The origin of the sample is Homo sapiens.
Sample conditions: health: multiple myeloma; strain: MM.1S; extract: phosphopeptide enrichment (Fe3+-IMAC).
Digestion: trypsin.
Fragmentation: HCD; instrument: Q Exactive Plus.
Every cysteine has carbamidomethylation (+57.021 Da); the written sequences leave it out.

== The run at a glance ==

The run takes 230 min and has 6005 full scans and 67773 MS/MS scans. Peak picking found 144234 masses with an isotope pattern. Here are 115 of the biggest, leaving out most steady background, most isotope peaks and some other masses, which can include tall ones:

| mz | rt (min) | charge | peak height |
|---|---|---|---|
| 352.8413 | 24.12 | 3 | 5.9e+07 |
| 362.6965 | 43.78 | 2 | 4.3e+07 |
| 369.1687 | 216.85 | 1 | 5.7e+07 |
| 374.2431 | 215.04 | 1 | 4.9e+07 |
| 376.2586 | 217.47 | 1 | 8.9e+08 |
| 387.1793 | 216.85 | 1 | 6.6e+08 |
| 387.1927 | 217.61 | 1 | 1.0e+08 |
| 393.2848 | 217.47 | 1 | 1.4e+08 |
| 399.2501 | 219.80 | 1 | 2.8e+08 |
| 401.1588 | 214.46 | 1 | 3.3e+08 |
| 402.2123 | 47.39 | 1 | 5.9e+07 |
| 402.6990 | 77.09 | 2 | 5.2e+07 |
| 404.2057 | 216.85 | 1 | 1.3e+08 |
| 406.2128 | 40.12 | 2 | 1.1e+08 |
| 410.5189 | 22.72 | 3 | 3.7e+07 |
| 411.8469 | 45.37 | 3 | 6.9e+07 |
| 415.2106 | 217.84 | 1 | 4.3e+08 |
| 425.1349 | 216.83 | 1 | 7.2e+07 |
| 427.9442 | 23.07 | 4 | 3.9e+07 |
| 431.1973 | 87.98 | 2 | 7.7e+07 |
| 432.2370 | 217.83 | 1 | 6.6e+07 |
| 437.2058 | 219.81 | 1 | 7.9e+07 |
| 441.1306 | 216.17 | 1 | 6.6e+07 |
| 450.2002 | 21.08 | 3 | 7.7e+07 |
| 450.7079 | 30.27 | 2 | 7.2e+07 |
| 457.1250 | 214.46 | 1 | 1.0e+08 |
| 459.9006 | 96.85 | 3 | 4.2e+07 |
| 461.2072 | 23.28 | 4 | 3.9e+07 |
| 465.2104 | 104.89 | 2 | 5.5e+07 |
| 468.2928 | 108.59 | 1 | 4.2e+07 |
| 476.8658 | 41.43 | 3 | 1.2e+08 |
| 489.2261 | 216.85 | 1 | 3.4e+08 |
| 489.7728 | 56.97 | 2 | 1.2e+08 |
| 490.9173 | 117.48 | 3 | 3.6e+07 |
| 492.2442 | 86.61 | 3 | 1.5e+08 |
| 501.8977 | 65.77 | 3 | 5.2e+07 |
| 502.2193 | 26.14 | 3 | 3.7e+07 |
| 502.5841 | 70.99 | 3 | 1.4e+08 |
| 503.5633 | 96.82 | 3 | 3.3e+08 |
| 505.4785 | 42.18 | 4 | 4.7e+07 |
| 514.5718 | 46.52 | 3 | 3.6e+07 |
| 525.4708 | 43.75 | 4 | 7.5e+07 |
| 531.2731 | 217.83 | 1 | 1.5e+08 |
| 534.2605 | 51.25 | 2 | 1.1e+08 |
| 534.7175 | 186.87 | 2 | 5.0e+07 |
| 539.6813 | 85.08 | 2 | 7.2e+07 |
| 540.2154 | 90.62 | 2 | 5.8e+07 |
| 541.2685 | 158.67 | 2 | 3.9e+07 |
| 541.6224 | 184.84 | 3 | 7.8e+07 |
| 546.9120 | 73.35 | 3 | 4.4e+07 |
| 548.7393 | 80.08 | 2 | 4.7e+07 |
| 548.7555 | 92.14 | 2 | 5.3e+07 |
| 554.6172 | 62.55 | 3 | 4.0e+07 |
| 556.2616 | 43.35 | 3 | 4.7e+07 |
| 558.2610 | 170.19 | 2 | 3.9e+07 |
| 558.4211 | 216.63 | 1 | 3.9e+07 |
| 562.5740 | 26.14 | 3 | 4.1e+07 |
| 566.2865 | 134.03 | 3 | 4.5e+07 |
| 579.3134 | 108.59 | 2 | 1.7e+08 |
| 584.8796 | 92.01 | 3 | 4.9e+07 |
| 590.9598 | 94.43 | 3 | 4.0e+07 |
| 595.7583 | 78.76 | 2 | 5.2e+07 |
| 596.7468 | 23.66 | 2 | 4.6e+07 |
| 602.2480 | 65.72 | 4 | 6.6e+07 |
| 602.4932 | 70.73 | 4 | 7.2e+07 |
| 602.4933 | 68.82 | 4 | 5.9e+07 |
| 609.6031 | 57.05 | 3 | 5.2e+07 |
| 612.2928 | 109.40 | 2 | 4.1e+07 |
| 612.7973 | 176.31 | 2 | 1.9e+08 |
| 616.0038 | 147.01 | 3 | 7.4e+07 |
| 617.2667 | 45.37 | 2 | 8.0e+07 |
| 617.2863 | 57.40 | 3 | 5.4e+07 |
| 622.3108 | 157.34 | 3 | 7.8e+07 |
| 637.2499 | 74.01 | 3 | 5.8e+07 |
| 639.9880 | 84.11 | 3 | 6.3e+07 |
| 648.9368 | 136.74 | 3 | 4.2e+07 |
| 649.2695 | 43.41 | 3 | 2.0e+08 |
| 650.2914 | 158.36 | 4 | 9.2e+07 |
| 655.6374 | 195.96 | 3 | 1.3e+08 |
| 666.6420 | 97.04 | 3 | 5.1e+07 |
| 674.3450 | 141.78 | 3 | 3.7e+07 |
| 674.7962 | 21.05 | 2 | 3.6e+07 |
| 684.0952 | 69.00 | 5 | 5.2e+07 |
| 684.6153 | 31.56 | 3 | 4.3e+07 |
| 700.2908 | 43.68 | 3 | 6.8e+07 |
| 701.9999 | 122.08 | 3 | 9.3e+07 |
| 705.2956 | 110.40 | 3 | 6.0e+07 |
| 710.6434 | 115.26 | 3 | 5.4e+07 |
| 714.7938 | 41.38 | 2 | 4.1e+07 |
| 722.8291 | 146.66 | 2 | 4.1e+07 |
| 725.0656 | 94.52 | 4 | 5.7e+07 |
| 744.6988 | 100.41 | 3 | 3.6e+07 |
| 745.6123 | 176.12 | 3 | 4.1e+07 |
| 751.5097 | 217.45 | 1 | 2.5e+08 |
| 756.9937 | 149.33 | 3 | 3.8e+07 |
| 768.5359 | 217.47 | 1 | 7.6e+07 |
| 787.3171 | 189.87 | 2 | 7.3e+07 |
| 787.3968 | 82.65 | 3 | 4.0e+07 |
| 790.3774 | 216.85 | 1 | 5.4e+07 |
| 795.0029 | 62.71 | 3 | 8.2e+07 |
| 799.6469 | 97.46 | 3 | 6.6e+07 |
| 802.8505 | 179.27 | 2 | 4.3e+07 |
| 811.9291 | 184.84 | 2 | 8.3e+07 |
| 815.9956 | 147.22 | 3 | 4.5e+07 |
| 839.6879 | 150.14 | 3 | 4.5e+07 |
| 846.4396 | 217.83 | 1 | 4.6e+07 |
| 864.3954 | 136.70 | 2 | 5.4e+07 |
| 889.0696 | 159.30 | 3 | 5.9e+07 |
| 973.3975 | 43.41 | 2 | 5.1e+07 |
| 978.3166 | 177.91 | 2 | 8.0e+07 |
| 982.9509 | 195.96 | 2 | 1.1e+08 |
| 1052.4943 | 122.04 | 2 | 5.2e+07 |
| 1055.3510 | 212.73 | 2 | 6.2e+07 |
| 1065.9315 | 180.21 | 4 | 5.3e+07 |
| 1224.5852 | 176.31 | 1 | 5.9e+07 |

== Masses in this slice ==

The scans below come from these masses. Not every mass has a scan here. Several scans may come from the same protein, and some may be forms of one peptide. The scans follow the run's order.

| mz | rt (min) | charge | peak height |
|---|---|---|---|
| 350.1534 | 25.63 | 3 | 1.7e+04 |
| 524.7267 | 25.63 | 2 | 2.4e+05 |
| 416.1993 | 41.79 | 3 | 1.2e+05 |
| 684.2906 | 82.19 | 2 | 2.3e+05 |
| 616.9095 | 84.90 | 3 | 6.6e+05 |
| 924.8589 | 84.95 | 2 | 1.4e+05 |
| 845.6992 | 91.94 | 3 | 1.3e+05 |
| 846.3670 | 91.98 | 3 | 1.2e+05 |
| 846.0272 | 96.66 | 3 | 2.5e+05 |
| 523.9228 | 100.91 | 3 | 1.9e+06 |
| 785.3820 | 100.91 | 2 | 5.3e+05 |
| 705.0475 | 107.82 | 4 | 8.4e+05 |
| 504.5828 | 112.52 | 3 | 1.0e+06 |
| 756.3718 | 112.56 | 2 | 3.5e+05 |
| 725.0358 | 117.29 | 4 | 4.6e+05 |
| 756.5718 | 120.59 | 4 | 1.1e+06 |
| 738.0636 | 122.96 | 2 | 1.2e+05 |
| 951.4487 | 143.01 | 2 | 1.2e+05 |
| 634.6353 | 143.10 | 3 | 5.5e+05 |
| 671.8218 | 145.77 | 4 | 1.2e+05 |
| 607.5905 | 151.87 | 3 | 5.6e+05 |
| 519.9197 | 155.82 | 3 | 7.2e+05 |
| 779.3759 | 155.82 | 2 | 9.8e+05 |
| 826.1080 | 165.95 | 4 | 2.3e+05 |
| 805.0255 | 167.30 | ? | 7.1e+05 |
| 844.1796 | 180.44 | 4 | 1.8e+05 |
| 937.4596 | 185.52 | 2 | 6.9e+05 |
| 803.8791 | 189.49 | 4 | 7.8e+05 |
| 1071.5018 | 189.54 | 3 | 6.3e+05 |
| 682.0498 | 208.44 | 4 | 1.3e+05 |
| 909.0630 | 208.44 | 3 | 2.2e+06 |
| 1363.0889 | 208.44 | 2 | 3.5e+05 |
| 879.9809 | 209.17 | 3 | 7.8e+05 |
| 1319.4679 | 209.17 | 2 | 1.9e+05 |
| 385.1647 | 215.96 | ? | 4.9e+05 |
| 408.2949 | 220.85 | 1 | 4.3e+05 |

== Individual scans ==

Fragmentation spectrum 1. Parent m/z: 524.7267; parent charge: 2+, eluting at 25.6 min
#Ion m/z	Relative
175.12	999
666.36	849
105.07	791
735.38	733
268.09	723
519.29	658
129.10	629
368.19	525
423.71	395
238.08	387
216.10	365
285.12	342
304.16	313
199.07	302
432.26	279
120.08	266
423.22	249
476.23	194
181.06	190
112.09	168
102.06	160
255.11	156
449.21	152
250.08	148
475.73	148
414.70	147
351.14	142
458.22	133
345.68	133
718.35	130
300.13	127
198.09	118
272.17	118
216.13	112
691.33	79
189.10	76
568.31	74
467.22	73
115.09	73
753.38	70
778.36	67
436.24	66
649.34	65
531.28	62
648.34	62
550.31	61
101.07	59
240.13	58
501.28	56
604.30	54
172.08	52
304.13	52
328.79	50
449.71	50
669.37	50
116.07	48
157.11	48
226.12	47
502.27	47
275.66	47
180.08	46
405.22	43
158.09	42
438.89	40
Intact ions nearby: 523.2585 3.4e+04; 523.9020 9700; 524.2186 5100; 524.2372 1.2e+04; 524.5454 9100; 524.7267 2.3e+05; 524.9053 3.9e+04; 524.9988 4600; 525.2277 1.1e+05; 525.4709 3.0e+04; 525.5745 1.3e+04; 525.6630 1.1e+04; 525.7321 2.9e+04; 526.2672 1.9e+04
Peak identities:
mz,ion
101.07,imm. Q
102.06,imm. E
112.09,imm. R-NH3
120.08,imm. F
157.11,y1-H2O
158.09,y1-NH3
175.12,y1
198.09,b2-H2O
199.07,b2-NH3
216.10,b2
216.13,int. SK
285.12,b3-H3PO4
304.16,y2
368.19,y6-H3PO4(2+)
432.26,y3
475.73,prec-H3PO4(2+)
501.28,y4-H2O
519.29,y4
648.34,y5-H2O
649.34,y5-NH3
666.36,y5
735.38,y6-H3PO4
Candidate peptides: {"SQS(ph)FSKER": 0.99}
Protein: Cordon-bleu protein-like 1 (COBLL1, Q53SF7)

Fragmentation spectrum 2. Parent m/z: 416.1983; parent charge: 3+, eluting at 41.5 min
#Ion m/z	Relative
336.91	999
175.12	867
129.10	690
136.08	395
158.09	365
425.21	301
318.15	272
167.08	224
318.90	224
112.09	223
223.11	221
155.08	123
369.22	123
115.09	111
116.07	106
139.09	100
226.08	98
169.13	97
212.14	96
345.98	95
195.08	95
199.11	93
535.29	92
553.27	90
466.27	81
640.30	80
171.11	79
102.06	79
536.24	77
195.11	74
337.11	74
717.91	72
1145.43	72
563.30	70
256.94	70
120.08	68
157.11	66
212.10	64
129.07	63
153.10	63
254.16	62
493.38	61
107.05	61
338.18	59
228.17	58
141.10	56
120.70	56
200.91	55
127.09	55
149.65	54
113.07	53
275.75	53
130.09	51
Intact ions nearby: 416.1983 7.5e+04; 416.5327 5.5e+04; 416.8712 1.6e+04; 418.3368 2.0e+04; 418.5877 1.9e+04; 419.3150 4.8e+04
Peak identities:
mz,ion
112.09,imm. R-NH3
136.08,imm. Y
157.11,y1-H2O
158.09,y1-NH3
175.12,y1
228.17,b2
338.18,y2
425.21,y3
536.24,y4-NH3
553.27,y4
640.30,y5
Candidate peptides: {"VKT(ph)PTSQSYR": 0.80, "VKTPT(ph)SQSYR": 0.15}
Localization is not certain.
Protein: Zinc finger protein 281 (ZNF281, Q9Y2X9)

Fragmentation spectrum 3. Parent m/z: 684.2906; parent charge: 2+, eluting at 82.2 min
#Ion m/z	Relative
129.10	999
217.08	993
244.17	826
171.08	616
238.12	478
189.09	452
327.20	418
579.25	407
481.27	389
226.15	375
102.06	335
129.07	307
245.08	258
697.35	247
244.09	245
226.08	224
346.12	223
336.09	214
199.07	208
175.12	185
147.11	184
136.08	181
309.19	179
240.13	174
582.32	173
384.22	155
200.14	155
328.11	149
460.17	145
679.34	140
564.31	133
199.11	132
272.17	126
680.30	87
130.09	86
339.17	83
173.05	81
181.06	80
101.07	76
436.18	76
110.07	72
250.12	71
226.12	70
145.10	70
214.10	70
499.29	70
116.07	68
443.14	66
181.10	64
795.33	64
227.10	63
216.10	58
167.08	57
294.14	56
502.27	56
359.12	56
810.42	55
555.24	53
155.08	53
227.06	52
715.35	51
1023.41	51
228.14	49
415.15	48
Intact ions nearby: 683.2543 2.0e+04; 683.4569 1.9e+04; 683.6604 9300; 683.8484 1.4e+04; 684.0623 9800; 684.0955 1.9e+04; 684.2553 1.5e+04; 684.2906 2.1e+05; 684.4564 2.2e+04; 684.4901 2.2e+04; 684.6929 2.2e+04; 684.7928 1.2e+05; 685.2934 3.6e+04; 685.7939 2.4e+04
Peak identities:
mz,ion
102.06,imm. E
129.10,y1-H2O
130.09,y1-NH3
147.11,y1
155.08,int. PG
181.10,int. TP-H2O
189.09,a2
199.07,b2-H2O
199.11,int. TP
200.14,int. NI-CO
216.10,int. EN-CO
217.08,b2
226.08,int. EN-H2O
226.15,y2-H2O
227.06,int. DE-H2O
228.14,int. NI
244.09,int. EN
244.17,y2
245.08,int. DE
327.20,y3-H3PO4
328.11,b3-H2O
336.09,int. PGT(ph)
346.12,b3
359.12,int. DEN
384.22,y4-H3PO4
443.14,b4-NH3
460.17,b4
481.27,y5-H3PO4
555.24,b5-H2O
579.25,y5
582.32,y6-H3PO4
680.30,y6
697.35,y7-H3PO4
795.33,y7
Candidate peptides: {"TDENIDTPGT(ph)PK": 0.99}
Protein: Aftiphilin (AFTPH, Q6ULP2)

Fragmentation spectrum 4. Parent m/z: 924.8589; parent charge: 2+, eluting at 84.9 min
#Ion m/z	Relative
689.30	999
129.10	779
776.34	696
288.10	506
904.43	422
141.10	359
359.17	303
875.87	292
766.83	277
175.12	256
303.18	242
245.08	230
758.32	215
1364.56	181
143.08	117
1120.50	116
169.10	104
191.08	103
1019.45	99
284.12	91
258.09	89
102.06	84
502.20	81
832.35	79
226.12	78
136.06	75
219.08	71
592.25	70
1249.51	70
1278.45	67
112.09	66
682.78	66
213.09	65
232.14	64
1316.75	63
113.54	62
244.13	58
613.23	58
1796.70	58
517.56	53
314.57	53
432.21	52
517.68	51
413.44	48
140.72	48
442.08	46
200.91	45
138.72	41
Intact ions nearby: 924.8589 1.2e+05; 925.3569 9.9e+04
Peak identities:
mz,ion
102.06,imm. E
112.09,imm. R-NH3
175.12,y1
191.08,a2
219.08,b2
232.14,y2
244.13,int. DK
245.08,int. DE
258.09,int. PC
288.10,b3-H3PO4
303.18,y3
432.21,int. TDKS
502.20,b5-H3PO4
592.25,y5
682.78,y12(2+)
689.30,y6
758.32,y7-H2O
766.83,y14-H3PO4(2+)
776.34,y7
832.35,y15-H3PO4(2+)
875.87,prec-H3PO4(2+)
904.43,y8
1019.45,y9
1120.50,y10
1364.56,y12
Candidate peptides: {"SMS(ph)VDETDKSPCEAGR": 0.99}
Protein: Cordon-bleu protein-like 1 (COBLL1, Q53SF7)

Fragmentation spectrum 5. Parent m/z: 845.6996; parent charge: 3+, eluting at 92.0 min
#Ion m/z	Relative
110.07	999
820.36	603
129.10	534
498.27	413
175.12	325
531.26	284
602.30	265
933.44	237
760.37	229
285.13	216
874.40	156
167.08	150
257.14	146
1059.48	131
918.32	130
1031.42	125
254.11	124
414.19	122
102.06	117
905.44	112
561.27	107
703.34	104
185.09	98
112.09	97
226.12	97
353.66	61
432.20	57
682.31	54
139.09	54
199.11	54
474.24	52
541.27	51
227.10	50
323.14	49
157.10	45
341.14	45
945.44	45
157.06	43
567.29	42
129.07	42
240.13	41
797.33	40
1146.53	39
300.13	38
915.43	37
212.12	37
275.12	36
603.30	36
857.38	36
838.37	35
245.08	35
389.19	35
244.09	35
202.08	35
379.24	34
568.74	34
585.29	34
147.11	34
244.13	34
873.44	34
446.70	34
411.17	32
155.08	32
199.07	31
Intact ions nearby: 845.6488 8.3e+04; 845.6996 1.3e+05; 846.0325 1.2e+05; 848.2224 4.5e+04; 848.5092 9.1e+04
Peak identities:
mz,ion
112.09,imm. R-NH3
175.12,y1
202.08,int. SGG
300.13,int. GGAN
474.24,y6
531.26,y7
561.27,b5-H3PO4
602.30,y8
703.34,y9
760.37,y10
820.36,b8-H3PO4
857.38,y11-NH3
874.40,y11
918.32,b8
933.44,b9-H3PO4
945.44,y12
1031.42,b9
1059.48,y14
1146.53,y15
Candidate peptides: {"TRAYS(ph)GSDLPSSSSGGANGTAGGGGGAR": 0.45, "TRAYSGS(ph)DLPSSSSGGANGTAGGGGGAR": 0.20, "T(ph)RAYSGSDLPSSSSGGANGTAGGGGGAR": 0.20}
Localization is not certain.
Protein: E3 ubiquitin-protein ligase ZNRF2 (ZNRF2, Q8NHG8)

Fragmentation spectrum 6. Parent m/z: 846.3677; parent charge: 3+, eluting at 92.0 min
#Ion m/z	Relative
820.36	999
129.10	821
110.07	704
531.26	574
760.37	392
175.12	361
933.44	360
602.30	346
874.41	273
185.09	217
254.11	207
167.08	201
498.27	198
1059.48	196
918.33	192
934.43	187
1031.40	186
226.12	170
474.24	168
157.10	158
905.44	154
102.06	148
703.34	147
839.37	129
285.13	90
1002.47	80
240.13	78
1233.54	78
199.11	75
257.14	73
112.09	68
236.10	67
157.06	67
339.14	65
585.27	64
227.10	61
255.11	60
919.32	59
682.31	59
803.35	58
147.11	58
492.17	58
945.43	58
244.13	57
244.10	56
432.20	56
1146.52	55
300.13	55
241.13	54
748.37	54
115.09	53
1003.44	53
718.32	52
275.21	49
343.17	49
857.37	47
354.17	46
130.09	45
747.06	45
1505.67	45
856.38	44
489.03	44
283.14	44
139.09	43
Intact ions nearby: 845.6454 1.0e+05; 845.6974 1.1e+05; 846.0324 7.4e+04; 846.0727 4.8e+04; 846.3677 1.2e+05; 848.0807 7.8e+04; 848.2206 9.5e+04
Peak identities:
mz,ion
112.09,imm. R-NH3
157.10,int. PS-CO
167.08,int. PS-H2O
175.12,y1
185.09,int. PS
241.13,b2-NH3
300.13,int. GGAN
343.17,y4-NH3
474.24,y6
531.26,y7
585.27,y8-NH3
602.30,y8
703.34,y9
718.32,b15-H3PO4(2+)
760.37,y10
820.36,b8-H3PO4
839.37,b18-H3PO4(2+)
857.37,y11-NH3
874.41,y11
918.33,b8
933.44,b9-H3PO4
945.43,y12
1002.47,y13
1059.48,y14
1146.52,y15
1233.54,y16
Candidate peptides: {"TRAYS(ph)GSDLPSSSSGGANGTAGGGGGAR at M+2": 0.55, "TRAYSGS(ph)DLPSSSSGGANGTAGGGGGAR at M+2": 0.25, "T(ph)RAYSGSDLPSSSSGGANGTAGGGGGAR at M+2": 0.15}
Localization is not certain.
Protein: E3 ubiquitin-protein ligase ZNRF2 (ZNRF2, Q8NHG8)

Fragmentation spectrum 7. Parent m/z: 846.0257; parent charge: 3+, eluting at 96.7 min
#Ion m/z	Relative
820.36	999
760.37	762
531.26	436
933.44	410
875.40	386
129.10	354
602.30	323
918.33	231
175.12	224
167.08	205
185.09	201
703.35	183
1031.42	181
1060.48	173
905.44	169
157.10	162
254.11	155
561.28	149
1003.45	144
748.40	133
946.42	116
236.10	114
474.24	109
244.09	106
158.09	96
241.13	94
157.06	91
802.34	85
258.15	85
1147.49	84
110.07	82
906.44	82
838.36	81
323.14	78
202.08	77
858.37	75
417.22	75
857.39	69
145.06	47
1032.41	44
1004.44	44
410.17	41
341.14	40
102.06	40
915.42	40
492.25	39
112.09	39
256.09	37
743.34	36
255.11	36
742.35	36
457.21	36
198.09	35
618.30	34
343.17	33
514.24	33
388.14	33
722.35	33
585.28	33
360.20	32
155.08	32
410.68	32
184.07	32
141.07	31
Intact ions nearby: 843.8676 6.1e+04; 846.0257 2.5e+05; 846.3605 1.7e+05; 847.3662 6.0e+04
Peak identities:
mz,ion
112.09,imm. R-NH3
145.06,int. GS
157.10,int. PS-CO
158.09,y1-NH3
167.08,int. PS-H2O
175.12,y1
184.07,int. SGG-H2O
185.09,int. PS
202.08,int. SGG
241.13,b2-NH3
244.09,int. GAN(deam)
258.15,b2
343.17,y4-NH3
360.20,y4
410.68,b8-H3PO4(2+)
417.22,y5
457.21,y6-NH3
474.24,y6
492.25,b4
514.24,y7-NH3
531.26,y7
561.28,b5-H3PO4
585.28,y8-NH3
602.30,y8
618.30,b6-H3PO4
703.35,y9
742.35,y10-H2O
743.34,y10-NH3
760.37,y10
820.36,b8-H3PO4
857.39,y11-H2O
858.37,y11-NH3
875.40,y11
918.33,b8
933.44,b9-H3PO4
946.42,y12
1003.45,y13
1031.42,b9
1060.48,y14
Candidate peptides: {"TRAYS(ph)GSDLPSSSSGGAN(deam)GTAGGGGGAR": 0.90}
Protein: E3 ubiquitin-protein ligase ZNRF2 (ZNRF2, Q8NHG8)

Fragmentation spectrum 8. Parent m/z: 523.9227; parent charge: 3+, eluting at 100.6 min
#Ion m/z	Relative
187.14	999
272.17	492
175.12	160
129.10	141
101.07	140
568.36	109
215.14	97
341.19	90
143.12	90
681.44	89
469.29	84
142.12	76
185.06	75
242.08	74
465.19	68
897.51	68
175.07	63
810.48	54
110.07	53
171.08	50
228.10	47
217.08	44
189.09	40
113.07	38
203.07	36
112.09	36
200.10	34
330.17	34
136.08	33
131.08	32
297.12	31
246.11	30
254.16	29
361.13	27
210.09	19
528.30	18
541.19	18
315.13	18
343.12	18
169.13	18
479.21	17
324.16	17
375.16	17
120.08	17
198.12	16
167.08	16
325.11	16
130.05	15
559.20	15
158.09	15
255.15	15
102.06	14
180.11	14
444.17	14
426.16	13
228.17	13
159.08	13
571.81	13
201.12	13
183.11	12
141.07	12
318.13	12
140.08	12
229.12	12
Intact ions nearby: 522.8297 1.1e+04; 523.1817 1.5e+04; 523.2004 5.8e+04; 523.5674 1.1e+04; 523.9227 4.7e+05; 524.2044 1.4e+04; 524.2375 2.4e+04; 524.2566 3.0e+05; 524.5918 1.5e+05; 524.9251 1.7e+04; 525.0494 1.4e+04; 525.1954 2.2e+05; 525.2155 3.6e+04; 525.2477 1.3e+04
Peak identities:
mz,ion
102.06,imm. E
112.09,imm. R-NH3
131.08,int. GT-CO
141.07,int. GT-H2O
158.09,y1-NH3
159.08,int. GT
171.08,int. TS-H2O
175.07,int. DS-CO
175.12,y1
185.06,int. DS-H2O
187.14,a2
189.09,int. TS
201.12,int. LD-CO
203.07,int. DS
215.14,b2
217.08,int. SE
228.10,int. SGT-H2O
228.17,int. VK
229.12,int. LD
246.11,int. SGT
254.16,y2-H2O
255.15,y2-NH3
272.17,y2
318.13,int. TSE
330.17,b3
341.19,y3-H3PO4
361.13,int. DSGT
469.29,y4-H3PO4
528.30,y10-H3PO4(2+)
568.36,y5-H3PO4
571.81,y11-H3PO4(2+)
681.44,y6-H3PO4
810.48,y7-H3PO4
897.51,y8-H3PO4
Candidate peptides: {"TLDSGTSEIVKS(ph)PR": 0.99}
Protein: ESF1 homolog (ESF1, Q9H501)

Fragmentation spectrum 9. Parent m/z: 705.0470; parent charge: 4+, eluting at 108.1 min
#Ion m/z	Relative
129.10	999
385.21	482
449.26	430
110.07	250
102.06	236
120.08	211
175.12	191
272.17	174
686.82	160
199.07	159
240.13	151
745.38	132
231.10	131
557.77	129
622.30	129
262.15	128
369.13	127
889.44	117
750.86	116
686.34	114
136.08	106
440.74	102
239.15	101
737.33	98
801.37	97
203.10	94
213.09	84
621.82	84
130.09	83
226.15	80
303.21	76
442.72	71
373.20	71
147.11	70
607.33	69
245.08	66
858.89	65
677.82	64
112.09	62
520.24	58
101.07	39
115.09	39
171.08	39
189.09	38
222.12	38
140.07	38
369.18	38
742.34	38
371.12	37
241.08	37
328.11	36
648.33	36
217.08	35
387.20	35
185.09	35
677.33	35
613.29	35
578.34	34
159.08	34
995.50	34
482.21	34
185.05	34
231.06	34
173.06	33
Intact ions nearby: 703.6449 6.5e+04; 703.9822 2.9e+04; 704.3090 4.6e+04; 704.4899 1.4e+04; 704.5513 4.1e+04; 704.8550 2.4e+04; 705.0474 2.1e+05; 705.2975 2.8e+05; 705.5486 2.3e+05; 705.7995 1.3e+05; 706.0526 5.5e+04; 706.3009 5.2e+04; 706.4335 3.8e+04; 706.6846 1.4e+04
Peak identities:
mz,ion
102.06,imm. E
110.07,imm. H
112.09,imm. R-NH3
175.12,y1
262.15,y2
369.13,b3
373.20,y6(2+)
482.21,b4
520.24,y4
648.33,y5
745.38,y6
889.44,y8
Candidate peptides: {"CAHLCMDS(ph)VKTSDDEVGSPKEESR": 0.40, "CAHLCMDSVKTS(ph)DDEVGSPKEESR": 0.25, "CAHLCMDSVKT(ph)SDDEVGSPKEESR": 0.15}
Localization is not certain.
Protein: Aftiphilin (AFTPH, Q6ULP2)

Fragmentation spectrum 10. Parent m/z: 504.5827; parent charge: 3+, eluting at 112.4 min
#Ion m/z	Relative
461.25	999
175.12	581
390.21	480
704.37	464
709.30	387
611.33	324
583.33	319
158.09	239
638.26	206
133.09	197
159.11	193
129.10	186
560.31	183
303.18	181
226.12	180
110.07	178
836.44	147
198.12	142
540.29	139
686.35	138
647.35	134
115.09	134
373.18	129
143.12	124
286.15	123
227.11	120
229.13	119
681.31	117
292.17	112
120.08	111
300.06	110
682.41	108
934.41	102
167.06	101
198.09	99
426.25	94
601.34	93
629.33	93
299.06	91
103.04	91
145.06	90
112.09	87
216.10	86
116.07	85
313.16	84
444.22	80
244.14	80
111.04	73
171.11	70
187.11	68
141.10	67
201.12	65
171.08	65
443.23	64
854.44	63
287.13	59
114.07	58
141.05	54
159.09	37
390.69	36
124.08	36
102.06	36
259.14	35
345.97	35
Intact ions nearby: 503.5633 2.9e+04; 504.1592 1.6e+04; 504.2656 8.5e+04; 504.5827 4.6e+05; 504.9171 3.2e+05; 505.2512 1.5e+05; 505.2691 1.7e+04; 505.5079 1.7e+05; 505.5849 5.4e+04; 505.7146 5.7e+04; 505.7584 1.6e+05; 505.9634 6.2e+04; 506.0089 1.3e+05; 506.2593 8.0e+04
Peak identities:
mz,ion
112.09,imm. R-NH3
143.12,int. LG-CO
145.06,int. GS
158.09,y1-NH3
159.11,int. SV-CO
171.11,int. LG
175.12,y1
187.11,int. SV
198.09,int. ASG-H2O
216.10,int. ASG
227.11,b2-NH3
229.13,y2-NH3
244.14,b2
286.15,y3-NH3
287.13,int. ASGA
303.18,y3
313.16,b3-H3PO4
373.18,y4-NH3
390.21,y4
426.25,b4-H3PO4
443.23,y5-H2O
444.22,y5-NH3
461.25,y5
540.29,b6-H3PO4
560.31,y6
611.33,b7-H3PO4
629.33,y7-H2O
638.26,b6
647.35,y7
681.31,a7
686.35,y8-H2O
704.37,y8
709.30,b7
934.41,b10-H2O
Candidate peptides: {"SRS(ph)LGGAVGSVASGAR": 0.95}
Protein: E3 ubiquitin-protein ligase ZNRF2 (ZNRF2, Q8NHG8)

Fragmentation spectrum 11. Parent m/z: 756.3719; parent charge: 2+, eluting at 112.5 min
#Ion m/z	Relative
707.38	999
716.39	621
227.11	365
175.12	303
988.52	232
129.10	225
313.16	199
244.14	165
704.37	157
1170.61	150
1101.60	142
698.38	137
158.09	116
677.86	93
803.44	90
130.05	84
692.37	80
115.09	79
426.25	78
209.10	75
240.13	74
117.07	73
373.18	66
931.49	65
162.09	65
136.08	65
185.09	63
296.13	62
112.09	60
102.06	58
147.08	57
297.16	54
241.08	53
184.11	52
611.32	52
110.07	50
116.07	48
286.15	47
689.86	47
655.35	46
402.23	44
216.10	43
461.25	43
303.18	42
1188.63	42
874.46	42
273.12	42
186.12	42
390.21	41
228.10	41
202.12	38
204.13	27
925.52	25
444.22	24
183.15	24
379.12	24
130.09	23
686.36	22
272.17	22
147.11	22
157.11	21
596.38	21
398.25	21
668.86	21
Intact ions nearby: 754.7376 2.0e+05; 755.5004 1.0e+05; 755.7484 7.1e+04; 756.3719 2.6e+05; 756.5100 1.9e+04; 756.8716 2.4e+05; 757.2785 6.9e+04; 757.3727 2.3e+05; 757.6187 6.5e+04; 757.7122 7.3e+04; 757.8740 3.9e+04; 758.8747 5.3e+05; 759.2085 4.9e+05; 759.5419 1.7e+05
Same neutral mass as scan 10, in a different charge state and at about the same time. The peaks in common include scan 10's b2, y1, y3, y4, y5 and y8.
Peak identities:
mz,ion
112.09,imm. R-NH3
157.11,y1-H2O
158.09,y1-NH3
175.12,y1
216.10,int. ASG
227.11,b2-NH3
244.14,b2
286.15,y3-NH3
303.18,y3
313.16,b3-H3PO4
373.18,y4-NH3
390.21,y4
426.25,b4-H3PO4
444.22,y5-NH3
461.25,y5
686.36,y8-H2O
704.37,y8
707.38,prec-H3PO4(2+)
803.44,y9
931.49,y11
988.52,y12
1101.60,y13
Candidate peptides: {"SRS(ph)LGGAVGSVASGAR": 0.95}
Protein: E3 ubiquitin-protein ligase ZNRF2 (ZNRF2, Q8NHG8)

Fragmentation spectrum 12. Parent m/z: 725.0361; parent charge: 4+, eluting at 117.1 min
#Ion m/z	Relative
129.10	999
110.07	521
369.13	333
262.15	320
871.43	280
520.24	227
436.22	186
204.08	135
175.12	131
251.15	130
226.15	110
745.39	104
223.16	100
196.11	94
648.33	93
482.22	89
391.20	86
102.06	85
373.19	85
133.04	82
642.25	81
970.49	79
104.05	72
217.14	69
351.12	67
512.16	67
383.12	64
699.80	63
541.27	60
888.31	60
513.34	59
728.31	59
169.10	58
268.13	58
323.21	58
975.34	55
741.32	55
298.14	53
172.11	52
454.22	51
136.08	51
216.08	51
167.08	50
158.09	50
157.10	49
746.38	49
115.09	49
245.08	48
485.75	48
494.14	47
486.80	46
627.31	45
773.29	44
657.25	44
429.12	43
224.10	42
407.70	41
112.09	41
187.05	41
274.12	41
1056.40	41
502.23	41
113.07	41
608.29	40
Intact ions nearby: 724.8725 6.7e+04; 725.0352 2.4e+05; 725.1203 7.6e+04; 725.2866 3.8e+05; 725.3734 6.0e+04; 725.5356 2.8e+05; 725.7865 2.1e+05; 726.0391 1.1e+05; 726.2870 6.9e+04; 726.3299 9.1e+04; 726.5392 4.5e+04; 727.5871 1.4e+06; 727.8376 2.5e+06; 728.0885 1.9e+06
Peak identities:
mz,ion
102.06,imm. E
104.05,imm. M
110.07,imm. H
112.09,imm. R-NH3
129.10,int. VG-CO
133.04,a1
157.10,int. VG
158.09,y1-NH3
175.12,y1
204.08,a2
223.16,int. HL-CO
226.15,int. PK
245.08,int. DE
251.15,int. HL
262.15,y2
274.12,int. LC
351.12,b3-H2O
369.13,b3
373.19,y6(2+)
391.20,y3
407.70,y7-H3PO4(2+)
436.22,y8-H3PO4(2+)
454.22,a4
482.22,b4
485.75,y9-H3PO4(2+)
502.23,y4-H2O
520.24,y4
642.25,b5
648.33,y5
745.39,y6
773.29,b6
871.43,y8-H3PO4
888.31,b7
970.49,y9-H3PO4
975.34,b8
1056.40,b9-H2O
Candidate peptides: {"CAHLCMDSVKTS(ph)DDEVGS(ph)PKEESR": 0.50, "CAHLCMDSVKT(ph)SDDEVGS(ph)PKEESR": 0.25, "CAHLCMDS(ph)VKTSDDEVGS(ph)PKEESR": 0.20}
Localization is not certain.
Protein: Aftiphilin (AFTPH, Q6ULP2)

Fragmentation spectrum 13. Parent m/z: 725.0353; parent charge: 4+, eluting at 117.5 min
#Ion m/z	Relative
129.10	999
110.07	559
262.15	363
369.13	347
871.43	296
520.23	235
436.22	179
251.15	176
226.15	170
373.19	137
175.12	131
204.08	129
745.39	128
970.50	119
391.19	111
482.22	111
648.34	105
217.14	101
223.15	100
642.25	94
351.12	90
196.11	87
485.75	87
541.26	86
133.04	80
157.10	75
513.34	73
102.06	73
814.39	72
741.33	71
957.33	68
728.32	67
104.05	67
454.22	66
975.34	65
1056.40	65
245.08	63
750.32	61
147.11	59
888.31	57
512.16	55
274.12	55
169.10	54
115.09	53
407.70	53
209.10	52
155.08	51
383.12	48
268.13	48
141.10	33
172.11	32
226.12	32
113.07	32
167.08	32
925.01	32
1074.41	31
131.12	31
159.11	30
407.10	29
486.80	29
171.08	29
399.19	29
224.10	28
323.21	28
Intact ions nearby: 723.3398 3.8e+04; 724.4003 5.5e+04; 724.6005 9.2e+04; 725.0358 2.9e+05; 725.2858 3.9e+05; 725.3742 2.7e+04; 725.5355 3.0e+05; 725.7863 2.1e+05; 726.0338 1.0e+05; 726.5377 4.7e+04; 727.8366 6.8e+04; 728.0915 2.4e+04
Peak identities:
mz,ion
102.06,imm. E
104.05,imm. M
110.07,imm. H
129.10,int. VG-CO
133.04,a1
157.10,int. VG
175.12,y1
204.08,a2
209.10,int. AH
223.15,int. HL-CO
226.15,int. PK
245.08,int. DE
251.15,int. HL
262.15,y2
274.12,int. LC
351.12,b3-H2O
369.13,b3
373.19,y6(2+)
391.19,y3
407.10,int. CMD
407.70,y7-H3PO4(2+)
436.22,y8-H3PO4(2+)
454.22,a4
482.22,b4
485.75,y9-H3PO4(2+)
520.23,y4
642.25,b5
648.34,y5
745.39,y6
871.43,y8-H3PO4
888.31,b7
957.33,b8-H2O
970.50,y9-H3PO4
975.34,b8
1056.40,b9-H2O
1074.41,b9
Candidate peptides: {"CAHLCMDSVKTS(ph)DDEVGS(ph)PKEESR": 0.55, "CAHLCMDSVKT(ph)SDDEVGS(ph)PKEESR": 0.35, "CAHLCMDS(ph)VKTSDDEVGS(ph)PKEESR": 0.10}
Localization is not certain.
Protein: Aftiphilin (AFTPH, Q6ULP2)

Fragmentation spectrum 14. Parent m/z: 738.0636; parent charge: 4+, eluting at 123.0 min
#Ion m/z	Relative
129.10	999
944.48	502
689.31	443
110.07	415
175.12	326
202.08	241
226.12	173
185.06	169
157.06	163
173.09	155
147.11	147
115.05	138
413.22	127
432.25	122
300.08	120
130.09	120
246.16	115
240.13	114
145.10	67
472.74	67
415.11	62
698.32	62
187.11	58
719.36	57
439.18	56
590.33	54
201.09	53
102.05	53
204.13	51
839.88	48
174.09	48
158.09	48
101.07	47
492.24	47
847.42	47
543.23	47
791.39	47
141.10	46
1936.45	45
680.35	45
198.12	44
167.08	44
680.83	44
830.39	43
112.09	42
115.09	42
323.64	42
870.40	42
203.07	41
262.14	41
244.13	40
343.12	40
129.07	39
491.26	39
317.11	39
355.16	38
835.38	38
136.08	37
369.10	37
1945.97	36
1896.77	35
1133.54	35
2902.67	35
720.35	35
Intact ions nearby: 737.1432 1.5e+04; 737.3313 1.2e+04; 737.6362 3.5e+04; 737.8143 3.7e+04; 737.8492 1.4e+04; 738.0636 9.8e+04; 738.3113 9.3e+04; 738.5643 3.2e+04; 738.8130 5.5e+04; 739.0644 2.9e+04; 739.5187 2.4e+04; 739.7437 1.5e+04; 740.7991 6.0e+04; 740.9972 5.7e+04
Peak identities:
mz,ion
101.07,imm. Q
102.05,imm. E
112.09,imm. R-NH3
158.09,y1-NH3
174.09,a2
175.12,y1
185.06,b2-NH3
202.08,b2
300.08,b3-NH3
317.11,b3
355.16,int. PQE
415.11,b4-NH3
472.74,y8(2+)
491.26,y4
590.33,y5
719.36,y6
839.88,y14(2+)
944.48,y8
Candidate peptides: {"SNDDLDVS(ph)ESKGCMEEKPQEVQTSR at M+1": 0.55, "SNDDLDVSES(ph)KGCMEEKPQEVQTSR at M+1": 0.35}
Localization is not certain.
Protein: NAD-dependent protein deacetylase sirtuin-1 (SIRT1, Q96EB6)

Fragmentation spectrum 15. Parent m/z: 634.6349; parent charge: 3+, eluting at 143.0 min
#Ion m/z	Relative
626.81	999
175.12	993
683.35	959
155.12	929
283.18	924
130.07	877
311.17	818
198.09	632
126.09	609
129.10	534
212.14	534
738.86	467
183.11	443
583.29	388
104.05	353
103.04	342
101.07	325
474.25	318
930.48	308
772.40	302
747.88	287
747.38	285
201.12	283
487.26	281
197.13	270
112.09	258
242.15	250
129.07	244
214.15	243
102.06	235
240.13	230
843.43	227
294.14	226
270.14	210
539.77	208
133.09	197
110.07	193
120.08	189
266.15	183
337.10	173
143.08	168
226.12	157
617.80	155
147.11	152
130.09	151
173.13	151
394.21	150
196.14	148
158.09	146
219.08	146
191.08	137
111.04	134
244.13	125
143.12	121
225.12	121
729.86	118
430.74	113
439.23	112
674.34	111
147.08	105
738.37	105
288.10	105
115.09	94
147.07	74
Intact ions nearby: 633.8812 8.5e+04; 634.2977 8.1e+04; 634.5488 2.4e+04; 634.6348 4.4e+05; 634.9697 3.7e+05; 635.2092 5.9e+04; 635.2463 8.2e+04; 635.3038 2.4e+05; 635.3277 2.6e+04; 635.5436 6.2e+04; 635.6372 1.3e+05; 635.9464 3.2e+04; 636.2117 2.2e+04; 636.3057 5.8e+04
Peak identities:
mz,ion
101.07,a2
104.05,imm. M
112.09,imm. R-NH3
129.07,b2
158.09,y1-NH3
173.13,int. LS-CO
175.12,y1
183.11,int. LS-H2O
191.08,int. SM-CO
198.09,b3-H3PO4
201.12,int. LS
214.15,int. LQ-CO
219.08,int. SM
242.15,int. LQ
311.17,b4-H3PO4
430.74,y8(2+)
439.23,b5-H3PO4
474.25,y9(2+)
539.77,y10(2+)
583.29,y11(2+)
617.80,y12-H2O(2+)
626.81,y12(2+)
674.34,y13-H2O(2+)
683.35,y13(2+)
738.37,y14-H2O(2+)
738.86,y14-NH3(2+)
747.38,y14(2+)
747.88,y14(2+) isotope
772.40,y7-NH3
843.43,y8-NH3
930.48,y9-NH3
Candidate peptides: {"AGS(ph)LQLSSMSAGNSSLRR": 0.99}
Protein: Cordon-bleu protein-like 1 (COBLL1, Q53SF7)

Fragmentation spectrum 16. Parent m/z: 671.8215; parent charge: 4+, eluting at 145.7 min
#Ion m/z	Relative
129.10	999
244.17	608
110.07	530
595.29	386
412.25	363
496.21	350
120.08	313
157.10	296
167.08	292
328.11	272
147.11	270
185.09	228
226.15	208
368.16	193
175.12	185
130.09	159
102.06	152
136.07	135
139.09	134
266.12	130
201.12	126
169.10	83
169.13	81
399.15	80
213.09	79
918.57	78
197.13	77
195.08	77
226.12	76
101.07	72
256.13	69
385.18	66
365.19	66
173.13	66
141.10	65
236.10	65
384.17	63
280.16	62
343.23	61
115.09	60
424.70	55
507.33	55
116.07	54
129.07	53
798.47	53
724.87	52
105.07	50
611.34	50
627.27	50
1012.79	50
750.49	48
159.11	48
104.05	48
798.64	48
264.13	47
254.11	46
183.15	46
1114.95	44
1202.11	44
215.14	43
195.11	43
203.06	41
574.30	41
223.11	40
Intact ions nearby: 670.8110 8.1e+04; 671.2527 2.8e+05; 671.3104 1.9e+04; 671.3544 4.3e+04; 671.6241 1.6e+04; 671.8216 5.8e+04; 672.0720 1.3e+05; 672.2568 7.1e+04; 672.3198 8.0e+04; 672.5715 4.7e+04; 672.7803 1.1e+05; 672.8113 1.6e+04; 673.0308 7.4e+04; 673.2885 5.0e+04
Peak identities:
mz,ion
101.07,imm. Q
102.06,imm. E
104.05,imm. M
110.07,imm. H
129.10,y1-H2O
130.09,y1-NH3
147.11,y1
213.09,b2-H2O
226.15,y2-H2O
244.17,y2
328.11,int. PDD
365.19,int. HQV
368.16,b3
399.15,int. PDDA
412.25,y4
424.70,b8-H2O(2+)
496.21,b4
507.33,int. PLKPA
574.30,y10(2+)
595.29,b5
750.49,y7
918.57,y9-H3PO4
Candidate peptides: {"TEHQVPSSVSSPDDAMVS(ph)PLKPAPK": 0.35, "TEHQVPSS(ph)VSSPDDAMVSPLKPAPK": 0.20, "TEHQVPS(ph)SVSSPDDAMVSPLKPAPK": 0.20, "TEHQVPSSVSS(ph)PDDAMVSPLKPAPK": 0.10}
Localization is not certain.
Protein: Cordon-bleu protein-like 1 (COBLL1, Q53SF7)

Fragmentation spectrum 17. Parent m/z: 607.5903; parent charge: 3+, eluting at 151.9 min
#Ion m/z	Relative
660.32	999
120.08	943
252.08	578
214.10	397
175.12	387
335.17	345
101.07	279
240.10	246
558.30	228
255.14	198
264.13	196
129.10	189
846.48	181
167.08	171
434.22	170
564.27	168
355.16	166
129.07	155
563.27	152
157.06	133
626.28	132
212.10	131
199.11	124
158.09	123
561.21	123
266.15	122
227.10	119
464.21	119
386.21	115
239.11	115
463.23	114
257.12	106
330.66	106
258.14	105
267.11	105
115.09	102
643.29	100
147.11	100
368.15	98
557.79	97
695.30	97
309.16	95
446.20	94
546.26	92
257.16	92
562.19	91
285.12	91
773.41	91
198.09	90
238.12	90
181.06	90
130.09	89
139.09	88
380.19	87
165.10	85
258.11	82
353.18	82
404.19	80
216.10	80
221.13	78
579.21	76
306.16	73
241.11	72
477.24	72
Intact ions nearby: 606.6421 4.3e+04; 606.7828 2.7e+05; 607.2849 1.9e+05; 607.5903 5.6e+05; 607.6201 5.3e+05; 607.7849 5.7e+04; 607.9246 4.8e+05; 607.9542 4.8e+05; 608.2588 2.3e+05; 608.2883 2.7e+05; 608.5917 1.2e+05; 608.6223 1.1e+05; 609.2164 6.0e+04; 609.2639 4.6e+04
Peak identities:
mz,ion
101.07,a1
120.08,imm. F
158.09,y1-NH3
175.12,y1
198.09,b2-H2O
216.10,b2
285.12,b3-H3PO4
306.16,y2
330.66,y5(2+)
355.16,int. PEQ
434.22,y3
464.21,int. TFQS
563.27,y4
579.21,b5-H2O
643.29,y5-NH3
660.32,y5
Candidate peptides: {"QSS(ph)LTFQSSDPEQMR": 0.40, "QSSLTFQS(ph)SDPEQMR": 0.20, "QSSLTFQSS(ph)DPEQMR": 0.15, "QSSLT(ph)FQSSDPEQMR": 0.10}
Localization is not certain.
Protein: Cordon-bleu protein-like 1 (COBLL1, Q53SF7)

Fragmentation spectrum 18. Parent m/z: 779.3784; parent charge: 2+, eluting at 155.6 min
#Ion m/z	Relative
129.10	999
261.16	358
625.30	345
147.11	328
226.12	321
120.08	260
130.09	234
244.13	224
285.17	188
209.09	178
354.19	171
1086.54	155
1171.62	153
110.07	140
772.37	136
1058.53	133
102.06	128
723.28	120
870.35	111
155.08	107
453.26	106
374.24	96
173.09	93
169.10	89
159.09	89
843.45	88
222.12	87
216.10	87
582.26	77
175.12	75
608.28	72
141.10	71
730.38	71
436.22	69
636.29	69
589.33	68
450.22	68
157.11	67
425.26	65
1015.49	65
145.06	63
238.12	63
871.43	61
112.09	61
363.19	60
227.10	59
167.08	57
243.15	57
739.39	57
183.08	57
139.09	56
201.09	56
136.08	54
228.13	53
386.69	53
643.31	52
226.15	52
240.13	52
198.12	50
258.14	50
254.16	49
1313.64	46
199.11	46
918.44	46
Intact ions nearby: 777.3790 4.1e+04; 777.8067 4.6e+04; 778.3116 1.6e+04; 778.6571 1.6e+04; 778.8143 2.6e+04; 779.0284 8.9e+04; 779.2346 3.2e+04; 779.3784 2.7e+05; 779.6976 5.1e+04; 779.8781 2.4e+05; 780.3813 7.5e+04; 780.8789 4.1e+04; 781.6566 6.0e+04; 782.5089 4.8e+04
Peak identities:
mz,ion
112.09,imm. R-NH3
120.08,imm. F
129.10,y1-H2O
130.09,y1-NH3
145.06,int. SG
147.11,y1
216.10,int. SGA
228.13,int. LN
243.15,y2-H2O
244.13,y2-NH3
261.16,y2
285.17,b2
354.19,b3-H3PO4
374.24,y3
386.69,b7-H3PO4(2+)
436.22,b8-H3PO4(2+)
453.26,b4-H3PO4
589.33,y6
625.30,b6-H3PO4
723.28,b6
730.38,prec-H3PO4(2+)
772.37,b7-H3PO4
870.35,b7
1015.49,b10-H3PO4
1086.54,b11-H3PO4
Candidate peptides: {"RQS(ph)VGDFVSGALNK": 0.99}
Protein: Rho GTPase-activating protein 11A (ARHGAP11A, Q6P4F7)

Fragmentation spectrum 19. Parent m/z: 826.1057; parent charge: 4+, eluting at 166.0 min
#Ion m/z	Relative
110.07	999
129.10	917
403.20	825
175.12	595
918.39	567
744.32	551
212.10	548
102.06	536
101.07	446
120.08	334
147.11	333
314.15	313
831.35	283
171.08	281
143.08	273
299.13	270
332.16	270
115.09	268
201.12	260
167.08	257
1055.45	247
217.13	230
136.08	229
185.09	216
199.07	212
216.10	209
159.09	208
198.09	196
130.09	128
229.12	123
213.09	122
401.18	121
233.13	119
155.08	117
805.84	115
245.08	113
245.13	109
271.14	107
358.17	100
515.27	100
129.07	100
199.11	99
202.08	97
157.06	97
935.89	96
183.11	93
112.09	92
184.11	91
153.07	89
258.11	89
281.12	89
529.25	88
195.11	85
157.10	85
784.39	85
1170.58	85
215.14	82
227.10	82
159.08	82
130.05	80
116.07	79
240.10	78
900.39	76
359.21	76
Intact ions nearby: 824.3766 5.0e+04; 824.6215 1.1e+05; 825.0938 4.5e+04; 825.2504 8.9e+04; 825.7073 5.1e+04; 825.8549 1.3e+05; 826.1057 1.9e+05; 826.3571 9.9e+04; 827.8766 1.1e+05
Peak identities:
mz,ion
101.07,imm. Q
102.06,imm. E
110.07,imm. H
112.09,imm. R-NH3
115.09,a2
120.08,imm. F
136.08,imm. Y
143.08,b2
155.08,int. GP
157.10,int. SP-CO
167.08,int. SP-H2O
175.12,y1
183.11,int. SI-H2O
184.11,int. PN-CO
185.09,int. SP
198.09,int. QS-H2O
199.11,int. PE-CO
201.12,int. SI
202.08,int. NS
212.10,int. PN
216.10,int. QS
217.13,int. PF-CO
227.10,int. PE
245.08,int. ED
245.13,int. PF
271.14,b3
281.12,int. PNS-H2O
299.13,int. PNS
314.15,int. SPF-H2O
332.16,int. SPF
358.17,b4
403.20,y5
744.32,y8
784.39,b8-H2O
805.84,y17-H3PO4(2+)
831.35,y9
900.39,y10-H2O
918.39,y10
935.89,y19-H3PO4(2+)
1055.45,y11
Candidate peptides: {"AAQSPFSIPNSSSGPYGS(ph)QDSVHSSPEDGGGGR at M+2": 0.40, "AAQSPFSIPNSSSGPYGSQDS(ph)VHSSPEDGGGGR at M+2": 0.30, "AAQSPFS(ph)IPNSSSGPYGSQDSVHSSPEDGGGGR at M+2": 0.05}
Localization is not certain.
Protein: E3 ubiquitin-protein ligase ZNRF2 (ZNRF2, Q8NHG8), if the peptide is right

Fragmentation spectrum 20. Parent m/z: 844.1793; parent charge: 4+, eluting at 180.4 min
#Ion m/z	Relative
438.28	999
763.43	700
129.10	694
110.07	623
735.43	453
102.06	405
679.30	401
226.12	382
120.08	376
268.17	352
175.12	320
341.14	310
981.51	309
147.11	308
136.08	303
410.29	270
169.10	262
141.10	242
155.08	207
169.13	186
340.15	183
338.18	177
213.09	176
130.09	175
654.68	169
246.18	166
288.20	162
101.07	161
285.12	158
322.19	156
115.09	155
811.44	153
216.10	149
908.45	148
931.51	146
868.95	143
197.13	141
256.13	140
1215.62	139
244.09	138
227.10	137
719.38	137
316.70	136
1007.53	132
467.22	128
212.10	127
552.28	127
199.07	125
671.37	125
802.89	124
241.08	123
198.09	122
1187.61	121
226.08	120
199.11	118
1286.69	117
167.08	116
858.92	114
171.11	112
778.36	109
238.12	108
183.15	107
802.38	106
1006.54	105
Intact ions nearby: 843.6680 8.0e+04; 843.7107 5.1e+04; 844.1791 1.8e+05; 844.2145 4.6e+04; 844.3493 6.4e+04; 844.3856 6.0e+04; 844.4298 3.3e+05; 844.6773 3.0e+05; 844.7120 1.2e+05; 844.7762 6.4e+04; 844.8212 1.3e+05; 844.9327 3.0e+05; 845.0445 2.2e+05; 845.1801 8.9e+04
Peak identities:
mz,ion
101.07,imm. Q
102.06,imm. E
110.07,imm. H
129.10,y1-H2O
130.09,y1-NH3
147.11,y1
238.12,int. PAS-H2O
246.18,y2
256.13,int. PAS
268.17,b5(2+)
316.70,b6(2+)
322.19,int. LAH
341.14,int. PQD
410.29,a4
438.28,b4
654.68,y17(3+)
719.38,y12(2+)
735.43,a7
763.43,b7
811.44,y14(2+)
868.95,y15(2+)
931.51,b9
981.51,y17(2+)
1187.61,y10
1215.62,b12-H3PO4
Candidate peptides: {"RAPLPPMPAS(ph)QSVPQDLAHIQERPASCIVK": 0.50, "RAPLPPMPASQS(ph)VPQDLAHIQERPASCIVK": 0.40}
Localization is not certain.
Protein: Cordon-bleu protein-like 1 (COBLL1, Q53SF7)

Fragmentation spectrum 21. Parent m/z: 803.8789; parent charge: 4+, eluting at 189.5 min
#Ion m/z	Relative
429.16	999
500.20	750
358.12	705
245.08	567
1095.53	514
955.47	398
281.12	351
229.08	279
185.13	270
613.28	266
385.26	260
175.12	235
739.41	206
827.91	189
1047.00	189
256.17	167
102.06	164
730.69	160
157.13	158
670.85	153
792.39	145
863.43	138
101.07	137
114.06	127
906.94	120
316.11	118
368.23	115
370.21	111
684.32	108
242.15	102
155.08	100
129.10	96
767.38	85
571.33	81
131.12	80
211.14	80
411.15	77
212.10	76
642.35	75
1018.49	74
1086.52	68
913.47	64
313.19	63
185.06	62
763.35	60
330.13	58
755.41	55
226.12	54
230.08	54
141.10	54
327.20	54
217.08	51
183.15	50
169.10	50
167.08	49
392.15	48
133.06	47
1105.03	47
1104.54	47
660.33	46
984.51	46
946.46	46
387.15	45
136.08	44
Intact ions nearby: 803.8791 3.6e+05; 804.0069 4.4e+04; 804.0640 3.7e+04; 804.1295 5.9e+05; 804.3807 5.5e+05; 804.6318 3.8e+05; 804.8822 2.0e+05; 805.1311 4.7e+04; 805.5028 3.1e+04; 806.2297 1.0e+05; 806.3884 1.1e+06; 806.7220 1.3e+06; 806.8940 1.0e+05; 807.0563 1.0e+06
Peak identities:
mz,ion
101.07,imm. Q
102.06,imm. E
114.06,b1
141.10,int. PA-CO
155.08,int. PG
157.13,int. AL-CO
169.10,int. PA
175.12,y1
183.15,int. PL-CO
185.13,int. AL
211.14,int. PL
212.10,int. PGG
217.08,int. DE-CO
226.12,int. QP
229.08,b2
242.15,int. LQ
245.08,int. DE
256.17,int. AAL
313.19,int. ALQ
316.11,int. DEA
327.20,int. AALA
330.13,a3
358.12,b3
368.23,y3-NH3
370.21,y7(2+)
385.26,y3
387.15,int. DEAA
411.15,b4-H2O
429.16,b4
500.20,b5
613.28,b6
642.35,y6
670.85,y13(2+)
684.32,b7
739.41,y7
763.35,y24(3+)
792.39,y16(2+)
827.91,y17(2+)
863.43,y18(2+)
906.94,y19(2+)
913.47,y9
946.46,y20-H2O(2+)
955.47,y20(2+)
984.51,y10
1018.49,y22-H3PO4(2+)
1047.00,y23-H3PO4(2+)
1095.53,y24-H3PO4(2+)
Candidate peptides: {"(ac)-ADEAALALQPGGS(ph)PSAAGADREAASSPAGEPLR": 0.99}
Protein: NAD-dependent protein deacetylase sirtuin-1 (SIRT1, Q96EB6)

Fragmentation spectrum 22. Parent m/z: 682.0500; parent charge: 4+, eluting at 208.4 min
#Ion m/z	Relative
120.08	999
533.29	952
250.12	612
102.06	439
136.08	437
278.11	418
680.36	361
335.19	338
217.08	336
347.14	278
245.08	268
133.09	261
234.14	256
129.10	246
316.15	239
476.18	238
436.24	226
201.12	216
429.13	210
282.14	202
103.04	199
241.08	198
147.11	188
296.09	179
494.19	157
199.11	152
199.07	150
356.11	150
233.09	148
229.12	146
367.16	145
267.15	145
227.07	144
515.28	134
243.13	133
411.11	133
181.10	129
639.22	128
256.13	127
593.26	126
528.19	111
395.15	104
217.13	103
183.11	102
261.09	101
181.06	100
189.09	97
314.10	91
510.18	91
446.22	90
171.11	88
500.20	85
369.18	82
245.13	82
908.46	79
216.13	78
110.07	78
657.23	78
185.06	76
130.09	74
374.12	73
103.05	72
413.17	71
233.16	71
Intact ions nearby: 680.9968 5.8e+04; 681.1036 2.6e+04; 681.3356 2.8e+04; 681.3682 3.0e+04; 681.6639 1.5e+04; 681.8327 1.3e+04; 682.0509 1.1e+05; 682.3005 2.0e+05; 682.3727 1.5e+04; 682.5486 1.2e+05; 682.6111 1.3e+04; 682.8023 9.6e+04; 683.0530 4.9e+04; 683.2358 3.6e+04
Peak identities:
mz,ion
102.06,imm. E
120.08,imm. F
129.10,y1-H2O
130.09,y1-NH3
136.08,imm. Y
147.11,y1
171.11,int. PT-CO
181.10,int. PT-H2O
189.09,int. TS
199.07,int. SE-H2O
199.11,int. PT
201.12,int. EV-CO
216.13,y2-H2O
217.08,int. SE
217.13,int. FP-CO
227.07,int. DE-H2O
229.12,int. EV
234.14,y2
243.13,int. IE
245.08,int. DE
245.13,int. FP
250.12,a2
261.09,b2-NH3
267.15,y5(2+)
278.11,b2
316.15,int. SEV
335.19,y3
347.14,b3-H2O
356.11,int. EED-H2O
374.12,int. EED
436.24,y4
446.22,y8-NH3(2+)
476.18,b4-H2O
494.19,b4
515.28,y5-H2O
533.29,y5
593.26,b5
680.36,y6
Candidate peptides: {"NYSEVIEVDES(ph)DVEEDIFPTTSK": 0.90}
Protein: Double-strand break repair protein MRE11 (MRE11, P49959)

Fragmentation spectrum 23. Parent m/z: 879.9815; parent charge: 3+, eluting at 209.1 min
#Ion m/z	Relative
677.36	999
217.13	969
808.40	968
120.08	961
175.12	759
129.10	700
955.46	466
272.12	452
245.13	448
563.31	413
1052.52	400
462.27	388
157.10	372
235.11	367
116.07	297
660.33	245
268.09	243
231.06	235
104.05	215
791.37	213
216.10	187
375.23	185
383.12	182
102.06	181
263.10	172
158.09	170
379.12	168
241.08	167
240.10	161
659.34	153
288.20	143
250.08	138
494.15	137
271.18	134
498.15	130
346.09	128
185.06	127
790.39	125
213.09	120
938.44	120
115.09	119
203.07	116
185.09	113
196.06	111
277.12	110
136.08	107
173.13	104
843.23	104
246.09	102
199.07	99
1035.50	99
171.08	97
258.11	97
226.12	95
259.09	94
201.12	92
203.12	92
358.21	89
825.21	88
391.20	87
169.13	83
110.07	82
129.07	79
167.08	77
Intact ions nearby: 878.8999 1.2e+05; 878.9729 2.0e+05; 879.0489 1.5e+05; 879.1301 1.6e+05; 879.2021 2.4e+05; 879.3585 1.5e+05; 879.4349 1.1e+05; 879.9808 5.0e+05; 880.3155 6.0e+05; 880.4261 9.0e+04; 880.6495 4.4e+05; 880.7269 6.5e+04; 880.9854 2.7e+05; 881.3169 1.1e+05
Peak identities:
mz,ion
102.06,imm. E
104.05,imm. M
120.08,imm. F
129.10,a2
157.10,b2
158.09,y1-NH3
173.13,int. SL-CO
175.12,y1
185.09,int. DP-CO
201.12,int. SL
203.07,int. DD-CO
213.09,int. DP
216.10,int. NT
217.13,int. PF-CO
231.06,int. DD
235.11,int. DF-CO
245.13,int. PF
246.09,int. MN
263.10,int. DF
271.18,y2-NH3
272.12,b3
277.12,int. FE
288.20,y2
346.09,int. DDD
358.21,y3-NH3
375.23,y3
462.27,y4
563.31,y5
659.34,y6-H2O
660.33,y6-NH3
677.36,y6
790.39,y7-H2O
791.37,y7-NH3
808.40,y7
938.44,y8-NH3
955.46,y8
1035.50,y9-NH3
1052.52,y9
Candidate peptides: {"GVDFES(ph)S(ph)EDDDDDPFMNTSSLR": 0.99}
Protein: Double-strand break repair protein MRE11 (MRE11, P49959)

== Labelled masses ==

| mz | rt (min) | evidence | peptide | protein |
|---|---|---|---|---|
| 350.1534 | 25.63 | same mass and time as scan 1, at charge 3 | SQS(ph)FSKER | COBLL1 |
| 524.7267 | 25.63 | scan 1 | SQS(ph)FSKER | COBLL1 |
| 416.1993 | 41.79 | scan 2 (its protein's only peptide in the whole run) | VKT(ph)PTSQSYR (site uncertain) | ZNF281 (rests on one peptide) |
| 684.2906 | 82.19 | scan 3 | TDENIDTPGT(ph)PK | AFTPH |
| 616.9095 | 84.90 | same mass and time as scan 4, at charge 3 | SMS(ph)VDETDKSPCEAGR | COBLL1 |
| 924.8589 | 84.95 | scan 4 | SMS(ph)VDETDKSPCEAGR | COBLL1 |
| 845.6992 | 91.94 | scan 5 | TRAYS(ph)GSDLPSSSSGGANGTAGGGGGAR (site uncertain) | ZNRF2 |
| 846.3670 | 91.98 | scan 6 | TRAYS(ph)GSDLPSSSSGGANGTAGGGGGAR at M+2 (site uncertain) | ZNRF2 |
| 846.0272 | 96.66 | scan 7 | TRAYS(ph)GSDLPSSSSGGAN(deam)GTAGGGGGAR | ZNRF2 |
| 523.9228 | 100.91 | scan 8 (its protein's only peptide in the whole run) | TLDSGTSEIVKS(ph)PR | ESF1 (rests on one peptide) |
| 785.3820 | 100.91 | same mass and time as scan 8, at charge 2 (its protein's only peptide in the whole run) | TLDSGTSEIVKS(ph)PR | ESF1 (rests on one peptide) |
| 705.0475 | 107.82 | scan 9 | CAHLCMDS(ph)VKTSDDEVGSPKEESR (site uncertain) | AFTPH |
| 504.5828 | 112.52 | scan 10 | SRS(ph)LGGAVGSVASGAR | ZNRF2 |
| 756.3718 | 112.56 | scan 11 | SRS(ph)LGGAVGSVASGAR | ZNRF2 |
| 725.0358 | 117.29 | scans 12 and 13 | CAHLCMDSVKTS(ph)DDEVGS(ph)PKEESR (site uncertain) | AFTPH |
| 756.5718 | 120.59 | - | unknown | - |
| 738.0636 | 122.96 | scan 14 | SNDDLDVS(ph)ESKGCMEEKPQEVQTSR at M+1 (site uncertain) | SIRT1 |
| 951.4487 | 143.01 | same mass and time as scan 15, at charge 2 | AGS(ph)LQLSSMSAGNSSLRR | COBLL1 |
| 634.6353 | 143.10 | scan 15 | AGS(ph)LQLSSMSAGNSSLRR | COBLL1 |
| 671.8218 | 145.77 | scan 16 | TEHQVPSSVSSPDDAMVS(ph)PLKPAPK (site uncertain) | COBLL1 |
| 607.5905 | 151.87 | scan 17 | QSS(ph)LTFQSSDPEQMR (site uncertain) | COBLL1 |
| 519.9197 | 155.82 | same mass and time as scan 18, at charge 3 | RQS(ph)VGDFVSGALNK | ARHGAP11A |
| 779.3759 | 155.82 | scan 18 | RQS(ph)VGDFVSGALNK | ARHGAP11A |
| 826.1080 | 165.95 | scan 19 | AAQSPFSIPNSSSGPYGS(ph)QDSVHSSPEDGGGGR at M+2 (only a guess) | ZNRF2, if the peptide is right |
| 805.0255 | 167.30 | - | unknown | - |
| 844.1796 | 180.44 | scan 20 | RAPLPPMPAS(ph)QSVPQDLAHIQERPASCIVK (site uncertain) | COBLL1 |
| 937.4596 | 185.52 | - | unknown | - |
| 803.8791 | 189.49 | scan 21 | (ac)-ADEAALALQPGGS(ph)PSAAGADREAASSPAGEPLR | SIRT1 |
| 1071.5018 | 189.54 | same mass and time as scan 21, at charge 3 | (ac)-ADEAALALQPGGS(ph)PSAAGADREAASSPAGEPLR | SIRT1 |
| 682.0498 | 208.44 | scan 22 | NYSEVIEVDES(ph)DVEEDIFPTTSK | MRE11 |
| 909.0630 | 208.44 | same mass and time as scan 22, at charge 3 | NYSEVIEVDES(ph)DVEEDIFPTTSK | MRE11 |
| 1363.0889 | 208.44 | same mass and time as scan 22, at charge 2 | NYSEVIEVDES(ph)DVEEDIFPTTSK | MRE11 |
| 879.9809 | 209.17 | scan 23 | GVDFES(ph)S(ph)EDDDDDPFMNTSSLR | MRE11 |
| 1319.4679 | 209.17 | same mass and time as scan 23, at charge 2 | GVDFES(ph)S(ph)EDDDDDPFMNTSSLR | MRE11 |
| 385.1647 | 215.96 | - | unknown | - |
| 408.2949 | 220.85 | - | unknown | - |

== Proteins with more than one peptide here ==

- Scans 1, 4, 15, 16, 17 and 20: 6 peptides of Cordon-bleu protein-like 1 (COBLL1, Q53SF7). These scans cover residues 294-339, 342-359, 804-828, 996-1003 and 1068-1082 of its 1128 residues.
- Scans 3, 9, 12 and 13: 2 peptides of Aftiphilin (AFTPH, Q6ULP2). These scans cover residues 365-388 and 608-619 of its 936 residues.
- Scans 5, 6, 7, 10 and 11: 2 peptides of E3 ubiquitin-protein ligase ZNRF2 (ZNRF2, Q8NHG8). These scans cover residues 15-42 and 80-95 of its 242 residues. Scan 19 may belong here too.
- Scans 14 and 21: 2 peptides of NAD-dependent protein deacetylase sirtuin-1 (SIRT1, Q96EB6). These scans cover residues 2-34 and 562-586 of its 747 residues.
- Scans 22 and 23: 2 peptides of Double-strand break repair protein MRE11 (MRE11, P49959). These scans cover residues 639-661 and 683-704 of its 708 residues.